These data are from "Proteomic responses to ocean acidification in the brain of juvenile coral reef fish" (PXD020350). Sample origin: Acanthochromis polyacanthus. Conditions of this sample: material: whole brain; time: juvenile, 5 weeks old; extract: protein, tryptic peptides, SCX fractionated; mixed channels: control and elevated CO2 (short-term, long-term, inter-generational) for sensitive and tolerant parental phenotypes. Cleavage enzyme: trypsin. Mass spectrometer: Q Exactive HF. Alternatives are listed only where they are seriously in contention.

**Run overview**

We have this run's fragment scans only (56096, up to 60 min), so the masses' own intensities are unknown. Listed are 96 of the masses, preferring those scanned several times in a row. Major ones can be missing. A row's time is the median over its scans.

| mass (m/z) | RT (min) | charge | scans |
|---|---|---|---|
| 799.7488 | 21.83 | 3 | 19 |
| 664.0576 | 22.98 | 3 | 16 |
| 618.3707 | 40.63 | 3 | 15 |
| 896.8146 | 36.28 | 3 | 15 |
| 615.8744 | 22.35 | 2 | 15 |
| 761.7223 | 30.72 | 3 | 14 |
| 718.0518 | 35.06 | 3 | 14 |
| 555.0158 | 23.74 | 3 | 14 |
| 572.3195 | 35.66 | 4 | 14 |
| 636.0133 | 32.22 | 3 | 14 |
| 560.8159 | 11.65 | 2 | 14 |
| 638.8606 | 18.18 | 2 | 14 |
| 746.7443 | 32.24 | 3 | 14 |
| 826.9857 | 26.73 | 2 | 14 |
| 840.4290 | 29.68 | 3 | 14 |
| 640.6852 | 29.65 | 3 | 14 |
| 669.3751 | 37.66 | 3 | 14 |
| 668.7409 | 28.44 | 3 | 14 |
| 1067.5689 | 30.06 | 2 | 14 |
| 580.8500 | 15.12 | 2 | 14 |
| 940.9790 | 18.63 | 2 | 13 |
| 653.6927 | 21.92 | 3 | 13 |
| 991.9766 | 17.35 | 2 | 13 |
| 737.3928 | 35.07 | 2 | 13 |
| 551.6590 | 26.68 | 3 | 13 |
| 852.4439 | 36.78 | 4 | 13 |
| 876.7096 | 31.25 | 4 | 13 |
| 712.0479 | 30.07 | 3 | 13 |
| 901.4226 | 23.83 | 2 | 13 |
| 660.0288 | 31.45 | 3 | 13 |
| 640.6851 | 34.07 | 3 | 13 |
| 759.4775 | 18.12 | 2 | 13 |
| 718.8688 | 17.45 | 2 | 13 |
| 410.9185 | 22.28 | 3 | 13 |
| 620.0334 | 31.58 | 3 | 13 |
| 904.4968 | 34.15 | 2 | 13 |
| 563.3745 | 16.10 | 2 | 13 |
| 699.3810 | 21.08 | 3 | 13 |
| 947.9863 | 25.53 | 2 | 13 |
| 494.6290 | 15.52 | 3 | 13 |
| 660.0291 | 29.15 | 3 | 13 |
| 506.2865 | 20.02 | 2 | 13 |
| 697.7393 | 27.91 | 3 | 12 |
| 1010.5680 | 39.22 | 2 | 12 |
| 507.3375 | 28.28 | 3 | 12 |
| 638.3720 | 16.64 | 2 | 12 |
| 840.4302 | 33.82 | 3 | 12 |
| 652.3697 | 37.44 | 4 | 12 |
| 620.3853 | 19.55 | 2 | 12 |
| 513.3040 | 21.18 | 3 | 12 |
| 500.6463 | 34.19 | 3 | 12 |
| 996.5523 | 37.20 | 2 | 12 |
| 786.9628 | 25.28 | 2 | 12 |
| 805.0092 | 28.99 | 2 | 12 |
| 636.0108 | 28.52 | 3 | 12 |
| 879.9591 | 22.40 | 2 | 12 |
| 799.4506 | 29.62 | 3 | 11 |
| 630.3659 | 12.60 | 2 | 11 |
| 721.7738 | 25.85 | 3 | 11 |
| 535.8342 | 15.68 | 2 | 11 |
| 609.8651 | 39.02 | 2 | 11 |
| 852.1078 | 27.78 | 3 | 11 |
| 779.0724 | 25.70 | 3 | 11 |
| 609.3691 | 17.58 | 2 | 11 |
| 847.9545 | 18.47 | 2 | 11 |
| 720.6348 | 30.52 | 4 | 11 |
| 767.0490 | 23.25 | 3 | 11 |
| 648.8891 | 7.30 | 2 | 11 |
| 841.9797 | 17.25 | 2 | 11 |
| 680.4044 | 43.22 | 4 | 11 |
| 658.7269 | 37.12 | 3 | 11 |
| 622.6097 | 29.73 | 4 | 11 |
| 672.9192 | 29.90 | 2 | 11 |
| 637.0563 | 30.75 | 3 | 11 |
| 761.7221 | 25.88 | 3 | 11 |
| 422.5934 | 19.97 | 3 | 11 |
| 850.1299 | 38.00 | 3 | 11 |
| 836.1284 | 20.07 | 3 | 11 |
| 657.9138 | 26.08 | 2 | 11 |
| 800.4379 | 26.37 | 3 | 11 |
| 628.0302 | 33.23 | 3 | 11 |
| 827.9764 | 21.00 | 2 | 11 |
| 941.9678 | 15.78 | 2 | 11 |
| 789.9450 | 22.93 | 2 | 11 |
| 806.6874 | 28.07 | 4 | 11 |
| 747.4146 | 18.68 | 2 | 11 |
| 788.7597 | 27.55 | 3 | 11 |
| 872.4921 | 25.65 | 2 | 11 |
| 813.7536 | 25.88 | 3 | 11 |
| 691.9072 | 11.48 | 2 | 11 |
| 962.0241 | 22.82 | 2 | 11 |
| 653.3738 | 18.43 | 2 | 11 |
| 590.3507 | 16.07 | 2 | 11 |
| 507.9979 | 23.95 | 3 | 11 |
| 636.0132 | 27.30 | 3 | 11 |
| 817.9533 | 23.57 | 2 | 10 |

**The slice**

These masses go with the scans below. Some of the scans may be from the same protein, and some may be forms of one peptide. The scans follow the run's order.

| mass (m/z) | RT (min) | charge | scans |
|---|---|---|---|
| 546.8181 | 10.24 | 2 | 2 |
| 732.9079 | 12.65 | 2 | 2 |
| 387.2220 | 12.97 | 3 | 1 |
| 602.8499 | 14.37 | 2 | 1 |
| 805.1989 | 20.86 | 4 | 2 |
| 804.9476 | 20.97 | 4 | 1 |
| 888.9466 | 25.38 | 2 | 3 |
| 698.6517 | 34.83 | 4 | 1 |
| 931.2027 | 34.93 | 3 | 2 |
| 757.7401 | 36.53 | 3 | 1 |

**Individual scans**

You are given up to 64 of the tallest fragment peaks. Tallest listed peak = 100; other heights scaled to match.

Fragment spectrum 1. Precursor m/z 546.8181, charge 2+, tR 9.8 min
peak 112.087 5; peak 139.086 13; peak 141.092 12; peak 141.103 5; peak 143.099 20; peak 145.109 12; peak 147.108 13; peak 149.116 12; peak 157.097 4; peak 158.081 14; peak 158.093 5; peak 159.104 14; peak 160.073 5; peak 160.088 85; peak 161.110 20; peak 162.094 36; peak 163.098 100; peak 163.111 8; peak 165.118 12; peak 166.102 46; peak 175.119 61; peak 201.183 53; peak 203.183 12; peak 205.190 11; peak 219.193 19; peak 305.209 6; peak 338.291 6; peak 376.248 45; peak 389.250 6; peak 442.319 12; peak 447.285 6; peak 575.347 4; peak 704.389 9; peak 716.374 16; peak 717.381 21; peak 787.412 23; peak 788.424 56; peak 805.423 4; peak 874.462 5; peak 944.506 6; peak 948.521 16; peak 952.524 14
Ion assignments: y1 +R = 175.119; y3 +TL = 389.250; y6 +AQE = 717.381; b1 +(itraq8)-A = 376.248; b2 +A = 447.285; b3 +Q = 575.347; b4 +E = 704.389; b5 +T = 805.423; y1-NH3 = 158.093; b5-H2O = 787.412; b5-NH3 = 788.424; R-NH3 immonium = 112.087; cleaved tag = 305.209
Candidates, best first: {"(itraq8)-AAQETLR": "99%"}

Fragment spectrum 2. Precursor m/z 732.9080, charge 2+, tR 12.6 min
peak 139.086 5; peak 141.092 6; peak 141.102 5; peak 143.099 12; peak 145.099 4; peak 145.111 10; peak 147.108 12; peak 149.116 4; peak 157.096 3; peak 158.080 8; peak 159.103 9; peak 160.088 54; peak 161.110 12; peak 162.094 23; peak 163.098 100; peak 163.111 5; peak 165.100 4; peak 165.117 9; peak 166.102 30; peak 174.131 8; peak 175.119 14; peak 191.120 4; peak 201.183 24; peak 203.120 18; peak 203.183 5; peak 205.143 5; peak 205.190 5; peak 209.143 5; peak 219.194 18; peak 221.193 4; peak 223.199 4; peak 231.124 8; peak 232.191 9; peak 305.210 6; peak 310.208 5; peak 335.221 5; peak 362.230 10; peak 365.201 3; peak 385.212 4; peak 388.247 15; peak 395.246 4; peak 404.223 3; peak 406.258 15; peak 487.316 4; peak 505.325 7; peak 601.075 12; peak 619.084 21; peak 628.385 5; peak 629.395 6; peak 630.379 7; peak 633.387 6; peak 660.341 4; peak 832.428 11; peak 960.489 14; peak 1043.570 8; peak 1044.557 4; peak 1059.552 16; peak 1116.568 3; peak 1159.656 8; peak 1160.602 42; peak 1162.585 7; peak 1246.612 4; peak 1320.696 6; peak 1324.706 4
Ion assignments: y1 +R = 175.119; y4 +AAS = 404.223; y7 +AAN = 660.341; y9 +TA = 832.428; y10 +Q = 960.489; y11 +V = 1059.552; b1 +(itraq8)-T = 406.258; b2 +V = 505.325; b3 +Q = 633.387; b2-H2O = 487.316; b8-H2O = 1043.570; b8-NH3 = 1044.557; cleaved tag = 305.210
Candidates, best first: {"(itraq8)-TVQTAAANAASR": "90%"}

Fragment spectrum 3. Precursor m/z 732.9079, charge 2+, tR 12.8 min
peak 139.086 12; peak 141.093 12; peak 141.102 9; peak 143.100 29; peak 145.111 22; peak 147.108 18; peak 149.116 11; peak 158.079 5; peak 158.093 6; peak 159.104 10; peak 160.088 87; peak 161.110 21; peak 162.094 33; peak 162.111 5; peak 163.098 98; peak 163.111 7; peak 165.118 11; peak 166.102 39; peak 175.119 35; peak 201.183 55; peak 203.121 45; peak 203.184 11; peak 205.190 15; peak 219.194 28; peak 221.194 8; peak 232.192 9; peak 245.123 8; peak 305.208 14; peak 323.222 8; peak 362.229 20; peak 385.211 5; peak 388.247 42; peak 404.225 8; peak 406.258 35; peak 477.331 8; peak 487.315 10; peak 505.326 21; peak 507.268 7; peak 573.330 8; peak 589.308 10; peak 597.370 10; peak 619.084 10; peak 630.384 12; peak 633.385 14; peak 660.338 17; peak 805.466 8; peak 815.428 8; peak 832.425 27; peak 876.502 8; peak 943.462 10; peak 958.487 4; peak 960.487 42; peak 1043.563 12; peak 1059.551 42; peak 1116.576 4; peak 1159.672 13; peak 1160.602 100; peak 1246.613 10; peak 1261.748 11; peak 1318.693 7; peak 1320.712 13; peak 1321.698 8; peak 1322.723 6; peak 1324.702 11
The same precursor as scan 2 and at about the same time. Recurring here: that scan's b2, b3, y1, y4, y7, y9, y10 and y11.
Ion assignments: y1 +R = 175.119; y4 +AAS = 404.225; y6 +AN = 589.308; y7 +A = 660.338; y9 +TA = 832.425; y10 +Q = 960.487; y11 +V = 1059.551; b1 +(itraq8)-T = 406.258; b2 +V = 505.326; b3 +Q = 633.385; b5 +TA = 805.466; b6 +A = 876.502; y1-NH3 = 158.093; y2-NH3 = 245.123; y10-NH3 = 943.462; b2-H2O = 487.315; b8-H2O = 1043.563; a2 = 477.331
Candidates, best first: {"(itraq8)-TVQTAAANAASR": "99%"}

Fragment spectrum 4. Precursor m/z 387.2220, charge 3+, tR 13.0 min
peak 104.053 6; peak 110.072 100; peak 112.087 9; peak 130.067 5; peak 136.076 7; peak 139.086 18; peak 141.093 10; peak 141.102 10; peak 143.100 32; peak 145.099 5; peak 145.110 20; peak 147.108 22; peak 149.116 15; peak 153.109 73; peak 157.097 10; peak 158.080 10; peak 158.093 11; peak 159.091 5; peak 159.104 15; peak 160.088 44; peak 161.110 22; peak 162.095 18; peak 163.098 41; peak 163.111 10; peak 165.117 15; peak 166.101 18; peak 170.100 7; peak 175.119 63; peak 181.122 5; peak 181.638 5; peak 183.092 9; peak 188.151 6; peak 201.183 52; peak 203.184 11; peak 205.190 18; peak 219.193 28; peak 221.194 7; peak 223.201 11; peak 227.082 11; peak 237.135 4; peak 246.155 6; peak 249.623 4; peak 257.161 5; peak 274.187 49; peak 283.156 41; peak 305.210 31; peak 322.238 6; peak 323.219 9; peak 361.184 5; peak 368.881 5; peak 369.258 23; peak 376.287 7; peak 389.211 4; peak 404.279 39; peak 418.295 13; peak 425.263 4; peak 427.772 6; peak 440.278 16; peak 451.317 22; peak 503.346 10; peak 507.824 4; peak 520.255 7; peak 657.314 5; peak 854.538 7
Ion assignments: y1 +R = 175.119; y2 +V = 274.187; y3 +D = 389.211; y4 +M = 520.255; y5 +H = 657.314; b1 +(itraq8)-V = 404.279; b2 +V = 503.346; y1-NH3 = 158.093; y2-NH3 = 257.161; a1 = 376.287; M immonium = 104.053; H immonium = 110.072; R-NH3 immonium = 112.087; cleaved tag = 305.210
Candidates, best first: {"(itraq8)-VVHMDVR": "99%"}

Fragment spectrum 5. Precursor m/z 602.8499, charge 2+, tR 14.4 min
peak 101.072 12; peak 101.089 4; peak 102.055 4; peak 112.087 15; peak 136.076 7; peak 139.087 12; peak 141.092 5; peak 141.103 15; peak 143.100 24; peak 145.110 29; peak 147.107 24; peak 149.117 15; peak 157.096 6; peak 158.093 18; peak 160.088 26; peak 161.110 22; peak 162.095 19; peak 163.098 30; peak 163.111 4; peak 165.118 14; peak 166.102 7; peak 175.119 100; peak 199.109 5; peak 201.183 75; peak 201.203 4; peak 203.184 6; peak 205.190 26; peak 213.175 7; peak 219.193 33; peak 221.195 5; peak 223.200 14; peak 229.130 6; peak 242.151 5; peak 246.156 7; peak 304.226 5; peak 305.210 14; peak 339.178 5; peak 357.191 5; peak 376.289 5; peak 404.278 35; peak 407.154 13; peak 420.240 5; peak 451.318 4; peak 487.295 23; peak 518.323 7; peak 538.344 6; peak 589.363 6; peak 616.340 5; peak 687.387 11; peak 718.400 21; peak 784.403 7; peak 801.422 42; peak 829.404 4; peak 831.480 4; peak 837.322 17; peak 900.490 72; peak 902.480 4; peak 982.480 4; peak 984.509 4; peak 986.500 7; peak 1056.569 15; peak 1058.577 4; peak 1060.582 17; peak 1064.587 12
Ion assignments: y1 +R = 175.119; y2 +A = 246.156; y4 +LQ = 487.295; y5 +E = 616.340; y6 +A = 687.387; y7 +N = 801.422; b1 +(itraq8)-V = 404.278; b2 +N = 518.323; b3 +A = 589.363; b4 +E = 718.400; b5 +L = 831.480; y1-NH3 = 158.093; y2-NH3 = 229.130; y3-NH3 = 357.191; y7-NH3 = 784.403; a1 = 376.289; Q immonium = 101.072; E immonium = 102.055; R-NH3 immonium = 112.087; cleaved tag = 305.210
Candidates, best first: {"(itraq8)-VNAELQAR": "99%"}

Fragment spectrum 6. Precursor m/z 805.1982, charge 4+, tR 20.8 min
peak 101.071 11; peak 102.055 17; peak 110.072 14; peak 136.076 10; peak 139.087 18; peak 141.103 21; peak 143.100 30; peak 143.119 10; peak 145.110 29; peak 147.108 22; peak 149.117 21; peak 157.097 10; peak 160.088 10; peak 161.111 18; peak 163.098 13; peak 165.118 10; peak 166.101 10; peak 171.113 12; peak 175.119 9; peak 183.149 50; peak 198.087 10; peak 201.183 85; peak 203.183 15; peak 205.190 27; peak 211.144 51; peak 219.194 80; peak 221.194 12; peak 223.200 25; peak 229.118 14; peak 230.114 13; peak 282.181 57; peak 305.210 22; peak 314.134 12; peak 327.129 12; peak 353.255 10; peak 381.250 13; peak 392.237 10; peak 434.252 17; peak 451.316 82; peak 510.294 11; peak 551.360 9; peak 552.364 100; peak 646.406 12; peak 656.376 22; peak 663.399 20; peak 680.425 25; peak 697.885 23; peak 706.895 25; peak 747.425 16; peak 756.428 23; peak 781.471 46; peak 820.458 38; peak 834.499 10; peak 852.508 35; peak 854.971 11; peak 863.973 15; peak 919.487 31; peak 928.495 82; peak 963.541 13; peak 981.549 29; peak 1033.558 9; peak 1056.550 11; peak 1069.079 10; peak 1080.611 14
Ion assignments: y1 +K(itraq8) = 451.316; y2 +T = 552.364; y3 +Q = 680.425; y4 +T = 781.471; y5 +A = 852.508; y6 +E = 981.549; y7 +V = 1080.611; b7++ = 656.376; b8++ +T = 706.895; b9++ +V = 756.428; b10++ +Q = 820.458; b11++ +S = 863.973; b12++ +E = 928.495; b14++ +PL = 1033.558; b15++ +A = 1069.079; y3-NH3 = 663.399; y5-H2O = 834.499; y6-H2O = 963.541; b8-H2O++ = 697.885; b9-H2O++ = 747.425; b11-H2O++ = 854.971; b12-H2O++ = 919.487; internal AV-CO = 143.119; internal AV = 171.113; internal PL-CO = 183.149; internal PL = 211.144; internal VE = 229.118; internal TQ = 230.114; internal PLA = 282.181; internal SEP = 314.134; internal PLAV = 381.250; internal PLAVE = 510.294; Q immonium = 101.071; E immonium = 102.055; cleaved tag = 305.210
Candidates, best first: {"(itraq8)-SSK(itraq8)EEAATVQSEPLAVEATQTK(itraq8) at M+1": "99%"}

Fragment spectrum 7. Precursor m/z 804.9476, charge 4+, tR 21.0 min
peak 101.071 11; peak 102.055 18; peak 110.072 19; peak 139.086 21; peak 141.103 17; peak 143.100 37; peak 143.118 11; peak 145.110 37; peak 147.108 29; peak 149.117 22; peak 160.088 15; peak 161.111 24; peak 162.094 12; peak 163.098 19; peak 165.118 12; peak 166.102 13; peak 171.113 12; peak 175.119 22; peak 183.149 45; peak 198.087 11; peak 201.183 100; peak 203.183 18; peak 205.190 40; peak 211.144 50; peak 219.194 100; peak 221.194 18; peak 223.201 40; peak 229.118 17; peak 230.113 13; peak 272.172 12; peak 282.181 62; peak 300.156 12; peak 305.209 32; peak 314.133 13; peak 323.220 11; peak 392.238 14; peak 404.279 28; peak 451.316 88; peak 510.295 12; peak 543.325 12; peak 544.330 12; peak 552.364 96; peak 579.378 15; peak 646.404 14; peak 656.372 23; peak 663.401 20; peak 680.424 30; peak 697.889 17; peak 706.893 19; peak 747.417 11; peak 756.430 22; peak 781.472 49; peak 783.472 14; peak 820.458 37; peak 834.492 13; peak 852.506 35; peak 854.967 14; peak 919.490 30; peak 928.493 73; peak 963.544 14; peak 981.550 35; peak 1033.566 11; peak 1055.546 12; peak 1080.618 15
Ion assignments: y1 +K(itraq8) = 451.316; y2 +T = 552.364; y3 +Q = 680.424; y4 +T = 781.472; y5 +A = 852.506; y6 +E = 981.550; y7 +V = 1080.618; b7++ = 656.372; b8++ +T = 706.893; b9++ +V = 756.430; b10++ +Q = 820.458; b12++ +SE = 928.493; b14++ +PL = 1033.566; y3-NH3 = 663.401; y5-H2O = 834.492; y6-H2O = 963.544; b8-H2O++ = 697.889; b9-H2O++ = 747.417; b11-H2O++ = 854.967; b12-H2O++ = 919.490; internal PLA = 282.181; internal AVE = 300.156; internal SEP = 314.133; internal PLAVE = 510.295; Q immonium = 101.071; E immonium = 102.055; cleaved tag = 305.209
Candidates, best first: {"(itraq8)-SSK(itraq8)EEAATVQSEPLAVEATQTK(itraq8)": "99%"}

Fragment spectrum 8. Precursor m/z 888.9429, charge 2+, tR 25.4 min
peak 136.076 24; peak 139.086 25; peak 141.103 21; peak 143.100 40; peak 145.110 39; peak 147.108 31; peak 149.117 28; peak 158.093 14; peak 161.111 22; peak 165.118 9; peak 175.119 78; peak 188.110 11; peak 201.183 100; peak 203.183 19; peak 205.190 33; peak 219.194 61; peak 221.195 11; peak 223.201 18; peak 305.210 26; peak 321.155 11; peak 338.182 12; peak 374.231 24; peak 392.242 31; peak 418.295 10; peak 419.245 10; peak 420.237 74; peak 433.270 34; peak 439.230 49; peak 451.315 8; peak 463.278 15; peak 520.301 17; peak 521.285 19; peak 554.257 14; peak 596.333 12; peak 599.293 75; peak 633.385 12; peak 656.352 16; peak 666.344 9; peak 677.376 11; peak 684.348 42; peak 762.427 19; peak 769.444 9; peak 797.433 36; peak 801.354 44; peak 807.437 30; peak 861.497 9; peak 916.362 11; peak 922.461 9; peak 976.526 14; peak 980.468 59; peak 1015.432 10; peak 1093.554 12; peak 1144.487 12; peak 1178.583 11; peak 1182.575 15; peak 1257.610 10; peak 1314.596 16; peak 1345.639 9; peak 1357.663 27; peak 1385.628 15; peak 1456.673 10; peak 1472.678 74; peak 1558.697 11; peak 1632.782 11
Ion assignments: y1 +R = 175.119; y2 +Y = 338.182; y5 +FGG = 599.293; y7 +SD = 801.354; y9 +VD = 1015.432; y10 +E = 1144.487; y12 +GL = 1314.596; y13 +A = 1385.628; b1 +(itraq8)-S = 392.242; b2 +A = 463.278; b3 +G = 520.301; b4 +L = 633.385; b5 +E = 762.427; b6 +V = 861.497; b7 +D = 976.526; b9 +SD = 1178.583; y1-NH3 = 158.093; y2-NH3 = 321.155; Y immonium = 136.076; cleaved tag = 305.210
Candidates, best first: {"(itraq8)-SAGLEVDSDFGGYR": "90%"}
Apparently also in the isolation window: (itraq8)-DTYIPTVEDTYR (2+, m/z 888.95): y3 = 439.230; b2 = 521.285; y4 = 554.257; b3 = 684.348; b4 = 797.433; y8 = 980.468; y9 = 1093.554; y11 = 1357.663

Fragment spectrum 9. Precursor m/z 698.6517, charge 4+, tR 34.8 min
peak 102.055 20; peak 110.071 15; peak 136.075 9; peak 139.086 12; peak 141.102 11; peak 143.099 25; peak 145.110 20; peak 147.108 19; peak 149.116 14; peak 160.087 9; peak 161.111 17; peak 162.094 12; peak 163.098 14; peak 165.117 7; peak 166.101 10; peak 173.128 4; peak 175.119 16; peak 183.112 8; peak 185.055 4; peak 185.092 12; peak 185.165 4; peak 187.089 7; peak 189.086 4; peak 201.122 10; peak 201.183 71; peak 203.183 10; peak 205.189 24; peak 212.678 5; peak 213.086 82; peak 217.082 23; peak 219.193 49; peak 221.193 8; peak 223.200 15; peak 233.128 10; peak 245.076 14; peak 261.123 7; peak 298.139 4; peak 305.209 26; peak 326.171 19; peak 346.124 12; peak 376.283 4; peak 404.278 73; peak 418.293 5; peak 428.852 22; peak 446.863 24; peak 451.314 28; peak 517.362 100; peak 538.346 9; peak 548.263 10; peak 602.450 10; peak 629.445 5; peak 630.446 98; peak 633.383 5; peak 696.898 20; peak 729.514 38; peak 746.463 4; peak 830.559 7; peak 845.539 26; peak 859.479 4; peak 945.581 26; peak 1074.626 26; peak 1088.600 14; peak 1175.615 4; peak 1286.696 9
Ion assignments: y1 +K(itraq8) = 451.314; y2 +S = 538.346; y5 +PPL = 845.539; y9++ = 696.898; y12++ +PDL = 859.479; b1 +(itraq8)-V = 404.278; b2 +L = 517.362; b3 +I = 630.446; b4 +V = 729.514; b5 +T = 830.559; b6 +D = 945.581; b7 +E = 1074.626; b9 +PD = 1286.696; a1 = 376.283; a3 = 602.450; internal PDL = 326.171; internal TDE = 346.124; internal PYMR = 548.263; E immonium = 102.055; Y immonium = 136.075; cleaved tag = 305.209
Candidates, best first: {"(itraq8)-VLIVTDEPDLPYMRPPLSK(itraq8)": "99%"}

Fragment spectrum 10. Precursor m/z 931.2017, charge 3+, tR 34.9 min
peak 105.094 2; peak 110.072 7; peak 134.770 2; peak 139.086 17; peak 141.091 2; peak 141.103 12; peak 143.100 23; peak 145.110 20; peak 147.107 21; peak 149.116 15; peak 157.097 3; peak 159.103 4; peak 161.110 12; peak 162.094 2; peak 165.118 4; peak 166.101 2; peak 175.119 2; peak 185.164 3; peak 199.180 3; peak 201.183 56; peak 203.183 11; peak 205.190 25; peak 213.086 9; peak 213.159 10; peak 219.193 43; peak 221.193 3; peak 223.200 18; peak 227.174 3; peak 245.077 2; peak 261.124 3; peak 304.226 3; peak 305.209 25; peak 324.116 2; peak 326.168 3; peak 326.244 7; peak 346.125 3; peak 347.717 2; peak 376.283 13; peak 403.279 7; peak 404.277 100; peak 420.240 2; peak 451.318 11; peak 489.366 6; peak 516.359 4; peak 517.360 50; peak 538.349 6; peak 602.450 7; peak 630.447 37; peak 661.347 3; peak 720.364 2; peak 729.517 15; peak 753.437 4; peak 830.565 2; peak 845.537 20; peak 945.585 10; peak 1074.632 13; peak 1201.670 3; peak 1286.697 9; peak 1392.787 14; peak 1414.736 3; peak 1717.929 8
The same neutral mass as scan 9, in a different charge state and at about the same time. Shared peaks include that scan's b4, b5, b6, b7, b9, y1, y2 and y5.
Ion assignments: y1 +K(itraq8) = 451.318; y2 +S = 538.349; y5 +PPL = 845.537; y9 = 1392.787; y10++ +L = 753.437; y12 +PD = 1717.929; b1 +(itraq8)-V = 404.277; b2 +L = 517.360; b3 +I = 630.447; b4 +V = 729.517; b5 +T = 830.565; b6 +D = 945.585; b7 +E = 1074.632; b9 +PD = 1286.697; a1 = 376.283; a2 = 489.366; a3 = 602.450; internal IV-CO = 185.164; internal LI-CO = 199.180; internal PD = 213.086; internal IV = 213.159; internal LI = 227.174; internal DE = 245.077; internal PY = 261.124; internal PDL = 326.168; internal LIV = 326.244; internal TDE = 346.125; cleaved tag = 305.209
Candidates, best first: {"(itraq8)-VLIVTDEPDLPYMRPPLSK(itraq8)": "99%"}

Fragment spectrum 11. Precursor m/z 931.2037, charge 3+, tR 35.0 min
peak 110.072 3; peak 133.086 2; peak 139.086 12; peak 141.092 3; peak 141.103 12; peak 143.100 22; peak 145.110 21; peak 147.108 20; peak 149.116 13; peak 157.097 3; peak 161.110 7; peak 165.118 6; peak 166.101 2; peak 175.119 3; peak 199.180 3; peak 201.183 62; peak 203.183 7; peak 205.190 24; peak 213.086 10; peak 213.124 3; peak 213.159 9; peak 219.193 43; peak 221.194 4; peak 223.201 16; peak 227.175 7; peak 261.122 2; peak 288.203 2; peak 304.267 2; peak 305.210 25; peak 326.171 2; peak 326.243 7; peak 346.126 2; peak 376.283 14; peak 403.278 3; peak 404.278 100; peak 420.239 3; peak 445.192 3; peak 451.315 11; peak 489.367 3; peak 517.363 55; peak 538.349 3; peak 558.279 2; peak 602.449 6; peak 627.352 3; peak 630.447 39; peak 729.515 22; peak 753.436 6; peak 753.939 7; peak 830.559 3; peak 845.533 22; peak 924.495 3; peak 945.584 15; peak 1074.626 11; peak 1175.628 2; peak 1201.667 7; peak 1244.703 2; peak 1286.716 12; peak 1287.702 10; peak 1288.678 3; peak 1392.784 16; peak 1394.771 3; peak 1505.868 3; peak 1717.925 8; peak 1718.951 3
The same precursor as scan 10 and at about the same time. Recurring here: that scan's b6, b7, b9, y1, y2, y5, y9 and y10++.
Ion assignments: y1 +K(itraq8) = 451.315; y2 +S = 538.349; y5 +PPL = 845.533; y9 = 1392.784; y10 +L = 1505.868; y10++ = 753.436; b1 +(itraq8)-V = 404.278; b2 +L = 517.363; b3 +I = 630.447; b4 +V = 729.515; b5 +T = 830.559; b6 +D = 945.584; b7 +E = 1074.626; b9 +PD = 1286.716; a1 = 376.283; a2 = 489.367; a3 = 602.449; internal LI-CO = 199.180; internal PD = 213.086; internal IV = 213.159; internal LI = 227.175; internal PY = 261.122; internal PDL = 326.171; internal LIV = 326.243; internal VTDE = 445.192; cleaved tag = 305.210; y10++ isotope = 753.939
Candidates, best first: {"(itraq8)-VLIVTDEPDLPYMRPPLSK(itraq8)": "99%"}

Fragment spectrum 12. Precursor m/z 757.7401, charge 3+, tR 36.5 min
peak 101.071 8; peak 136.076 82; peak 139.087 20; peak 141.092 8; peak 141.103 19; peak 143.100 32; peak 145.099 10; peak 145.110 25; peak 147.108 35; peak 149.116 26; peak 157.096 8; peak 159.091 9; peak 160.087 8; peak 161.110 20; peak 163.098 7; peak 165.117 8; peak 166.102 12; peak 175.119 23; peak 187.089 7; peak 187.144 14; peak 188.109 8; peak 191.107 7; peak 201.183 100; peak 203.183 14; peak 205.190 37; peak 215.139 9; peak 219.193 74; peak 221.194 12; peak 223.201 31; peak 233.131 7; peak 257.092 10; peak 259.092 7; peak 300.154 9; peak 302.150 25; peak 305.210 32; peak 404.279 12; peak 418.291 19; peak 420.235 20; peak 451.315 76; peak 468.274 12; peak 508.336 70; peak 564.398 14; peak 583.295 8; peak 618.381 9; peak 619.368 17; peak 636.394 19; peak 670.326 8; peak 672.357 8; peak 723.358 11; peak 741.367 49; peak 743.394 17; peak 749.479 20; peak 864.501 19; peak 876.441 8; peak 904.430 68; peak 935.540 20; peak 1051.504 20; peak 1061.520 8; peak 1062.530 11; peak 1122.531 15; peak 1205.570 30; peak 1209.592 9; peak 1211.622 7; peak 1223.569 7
Ion assignments: y1 +K(itraq8) = 451.315; y2 +G = 508.336; y3 +Q = 636.394; y4 +L = 749.479; y5 +D = 864.501; y6 +A = 935.540; y6++ = 468.274; b1 +(itraq8)-D = 420.235; b2 +Y = 583.295; b3 +S = 670.326; b4 +A = 741.367; b5 +Y = 904.430; b6 +F = 1051.504; b7 +A = 1122.531; b8 +T = 1223.569; y3-H2O = 618.381; y3-NH3 = 619.368; b4-H2O = 723.358; b8-H2O = 1205.570; internal TI-CO = 187.144; internal TI = 215.139; internal IAD = 300.154; Q immonium = 101.071; Y immonium = 136.076; cleaved tag = 305.210
Candidates, best first: {"(itraq8)-DYSAYFATIADLQGK(itraq8)": "99%"}

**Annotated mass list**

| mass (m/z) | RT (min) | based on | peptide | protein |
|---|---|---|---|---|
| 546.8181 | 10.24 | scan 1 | (itraq8)-AAQETLR | Secretory carrier-associated membrane protein (A0A3Q1FFS4) |
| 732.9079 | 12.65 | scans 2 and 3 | (itraq8)-TVQTAAANAASR | Secretory carrier-associated membrane protein (A0A3Q1FFS4) |
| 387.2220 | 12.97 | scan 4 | (itraq8)-VVHMDVR | Apoptosis-inducing factor 1, mitochondrial (A0A3Q1GW62) |
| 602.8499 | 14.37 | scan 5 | (itraq8)-VNAELQAR | Apoptosis-inducing factor 1, mitochondrial (A0A3Q1GW62) |
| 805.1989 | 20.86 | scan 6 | (itraq8)-SSK(itraq8)EEAATVQSEPLAVEATQTK(itraq8) at M+1 | Apoptosis-inducing factor 1, mitochondrial (A0A3Q1GW62) |
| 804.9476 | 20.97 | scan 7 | (itraq8)-SSK(itraq8)EEAATVQSEPLAVEATQTK(itraq8) | Apoptosis-inducing factor 1, mitochondrial (A0A3Q1GW62) |
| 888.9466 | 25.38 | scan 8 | (itraq8)-SAGLEVDSDFGGYR | Apoptosis-inducing factor 1, mitochondrial (A0A3Q1GW62) |
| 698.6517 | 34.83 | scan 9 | (itraq8)-VLIVTDEPDLPYMRPPLSK(itraq8) | Apoptosis-inducing factor 1, mitochondrial (A0A3Q1GW62) |
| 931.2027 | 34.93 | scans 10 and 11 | (itraq8)-VLIVTDEPDLPYMRPPLSK(itraq8) | Apoptosis-inducing factor 1, mitochondrial (A0A3Q1GW62) |
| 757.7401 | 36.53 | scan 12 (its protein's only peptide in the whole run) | (itraq8)-DYSAYFATIADLQGK(itraq8) | Keratin 15 (A0A3Q1G8A7) (or a close relative) (rests on one peptide) |

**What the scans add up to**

- Scans 1, 2 and 3: 2 peptides of Secretory carrier-associated membrane protein (A0A3Q1FFS4). These scans cover residues 316-334 of its 337 residues.
- Scans 4, 5, 6, 7, 8, 9, 10 and 11: 5 peptides of Apoptosis-inducing factor 1, mitochondrial (A0A3Q1GW62). These scans cover residues 99-120, 205-223, 279-285 and 455-476 of its 656 residues.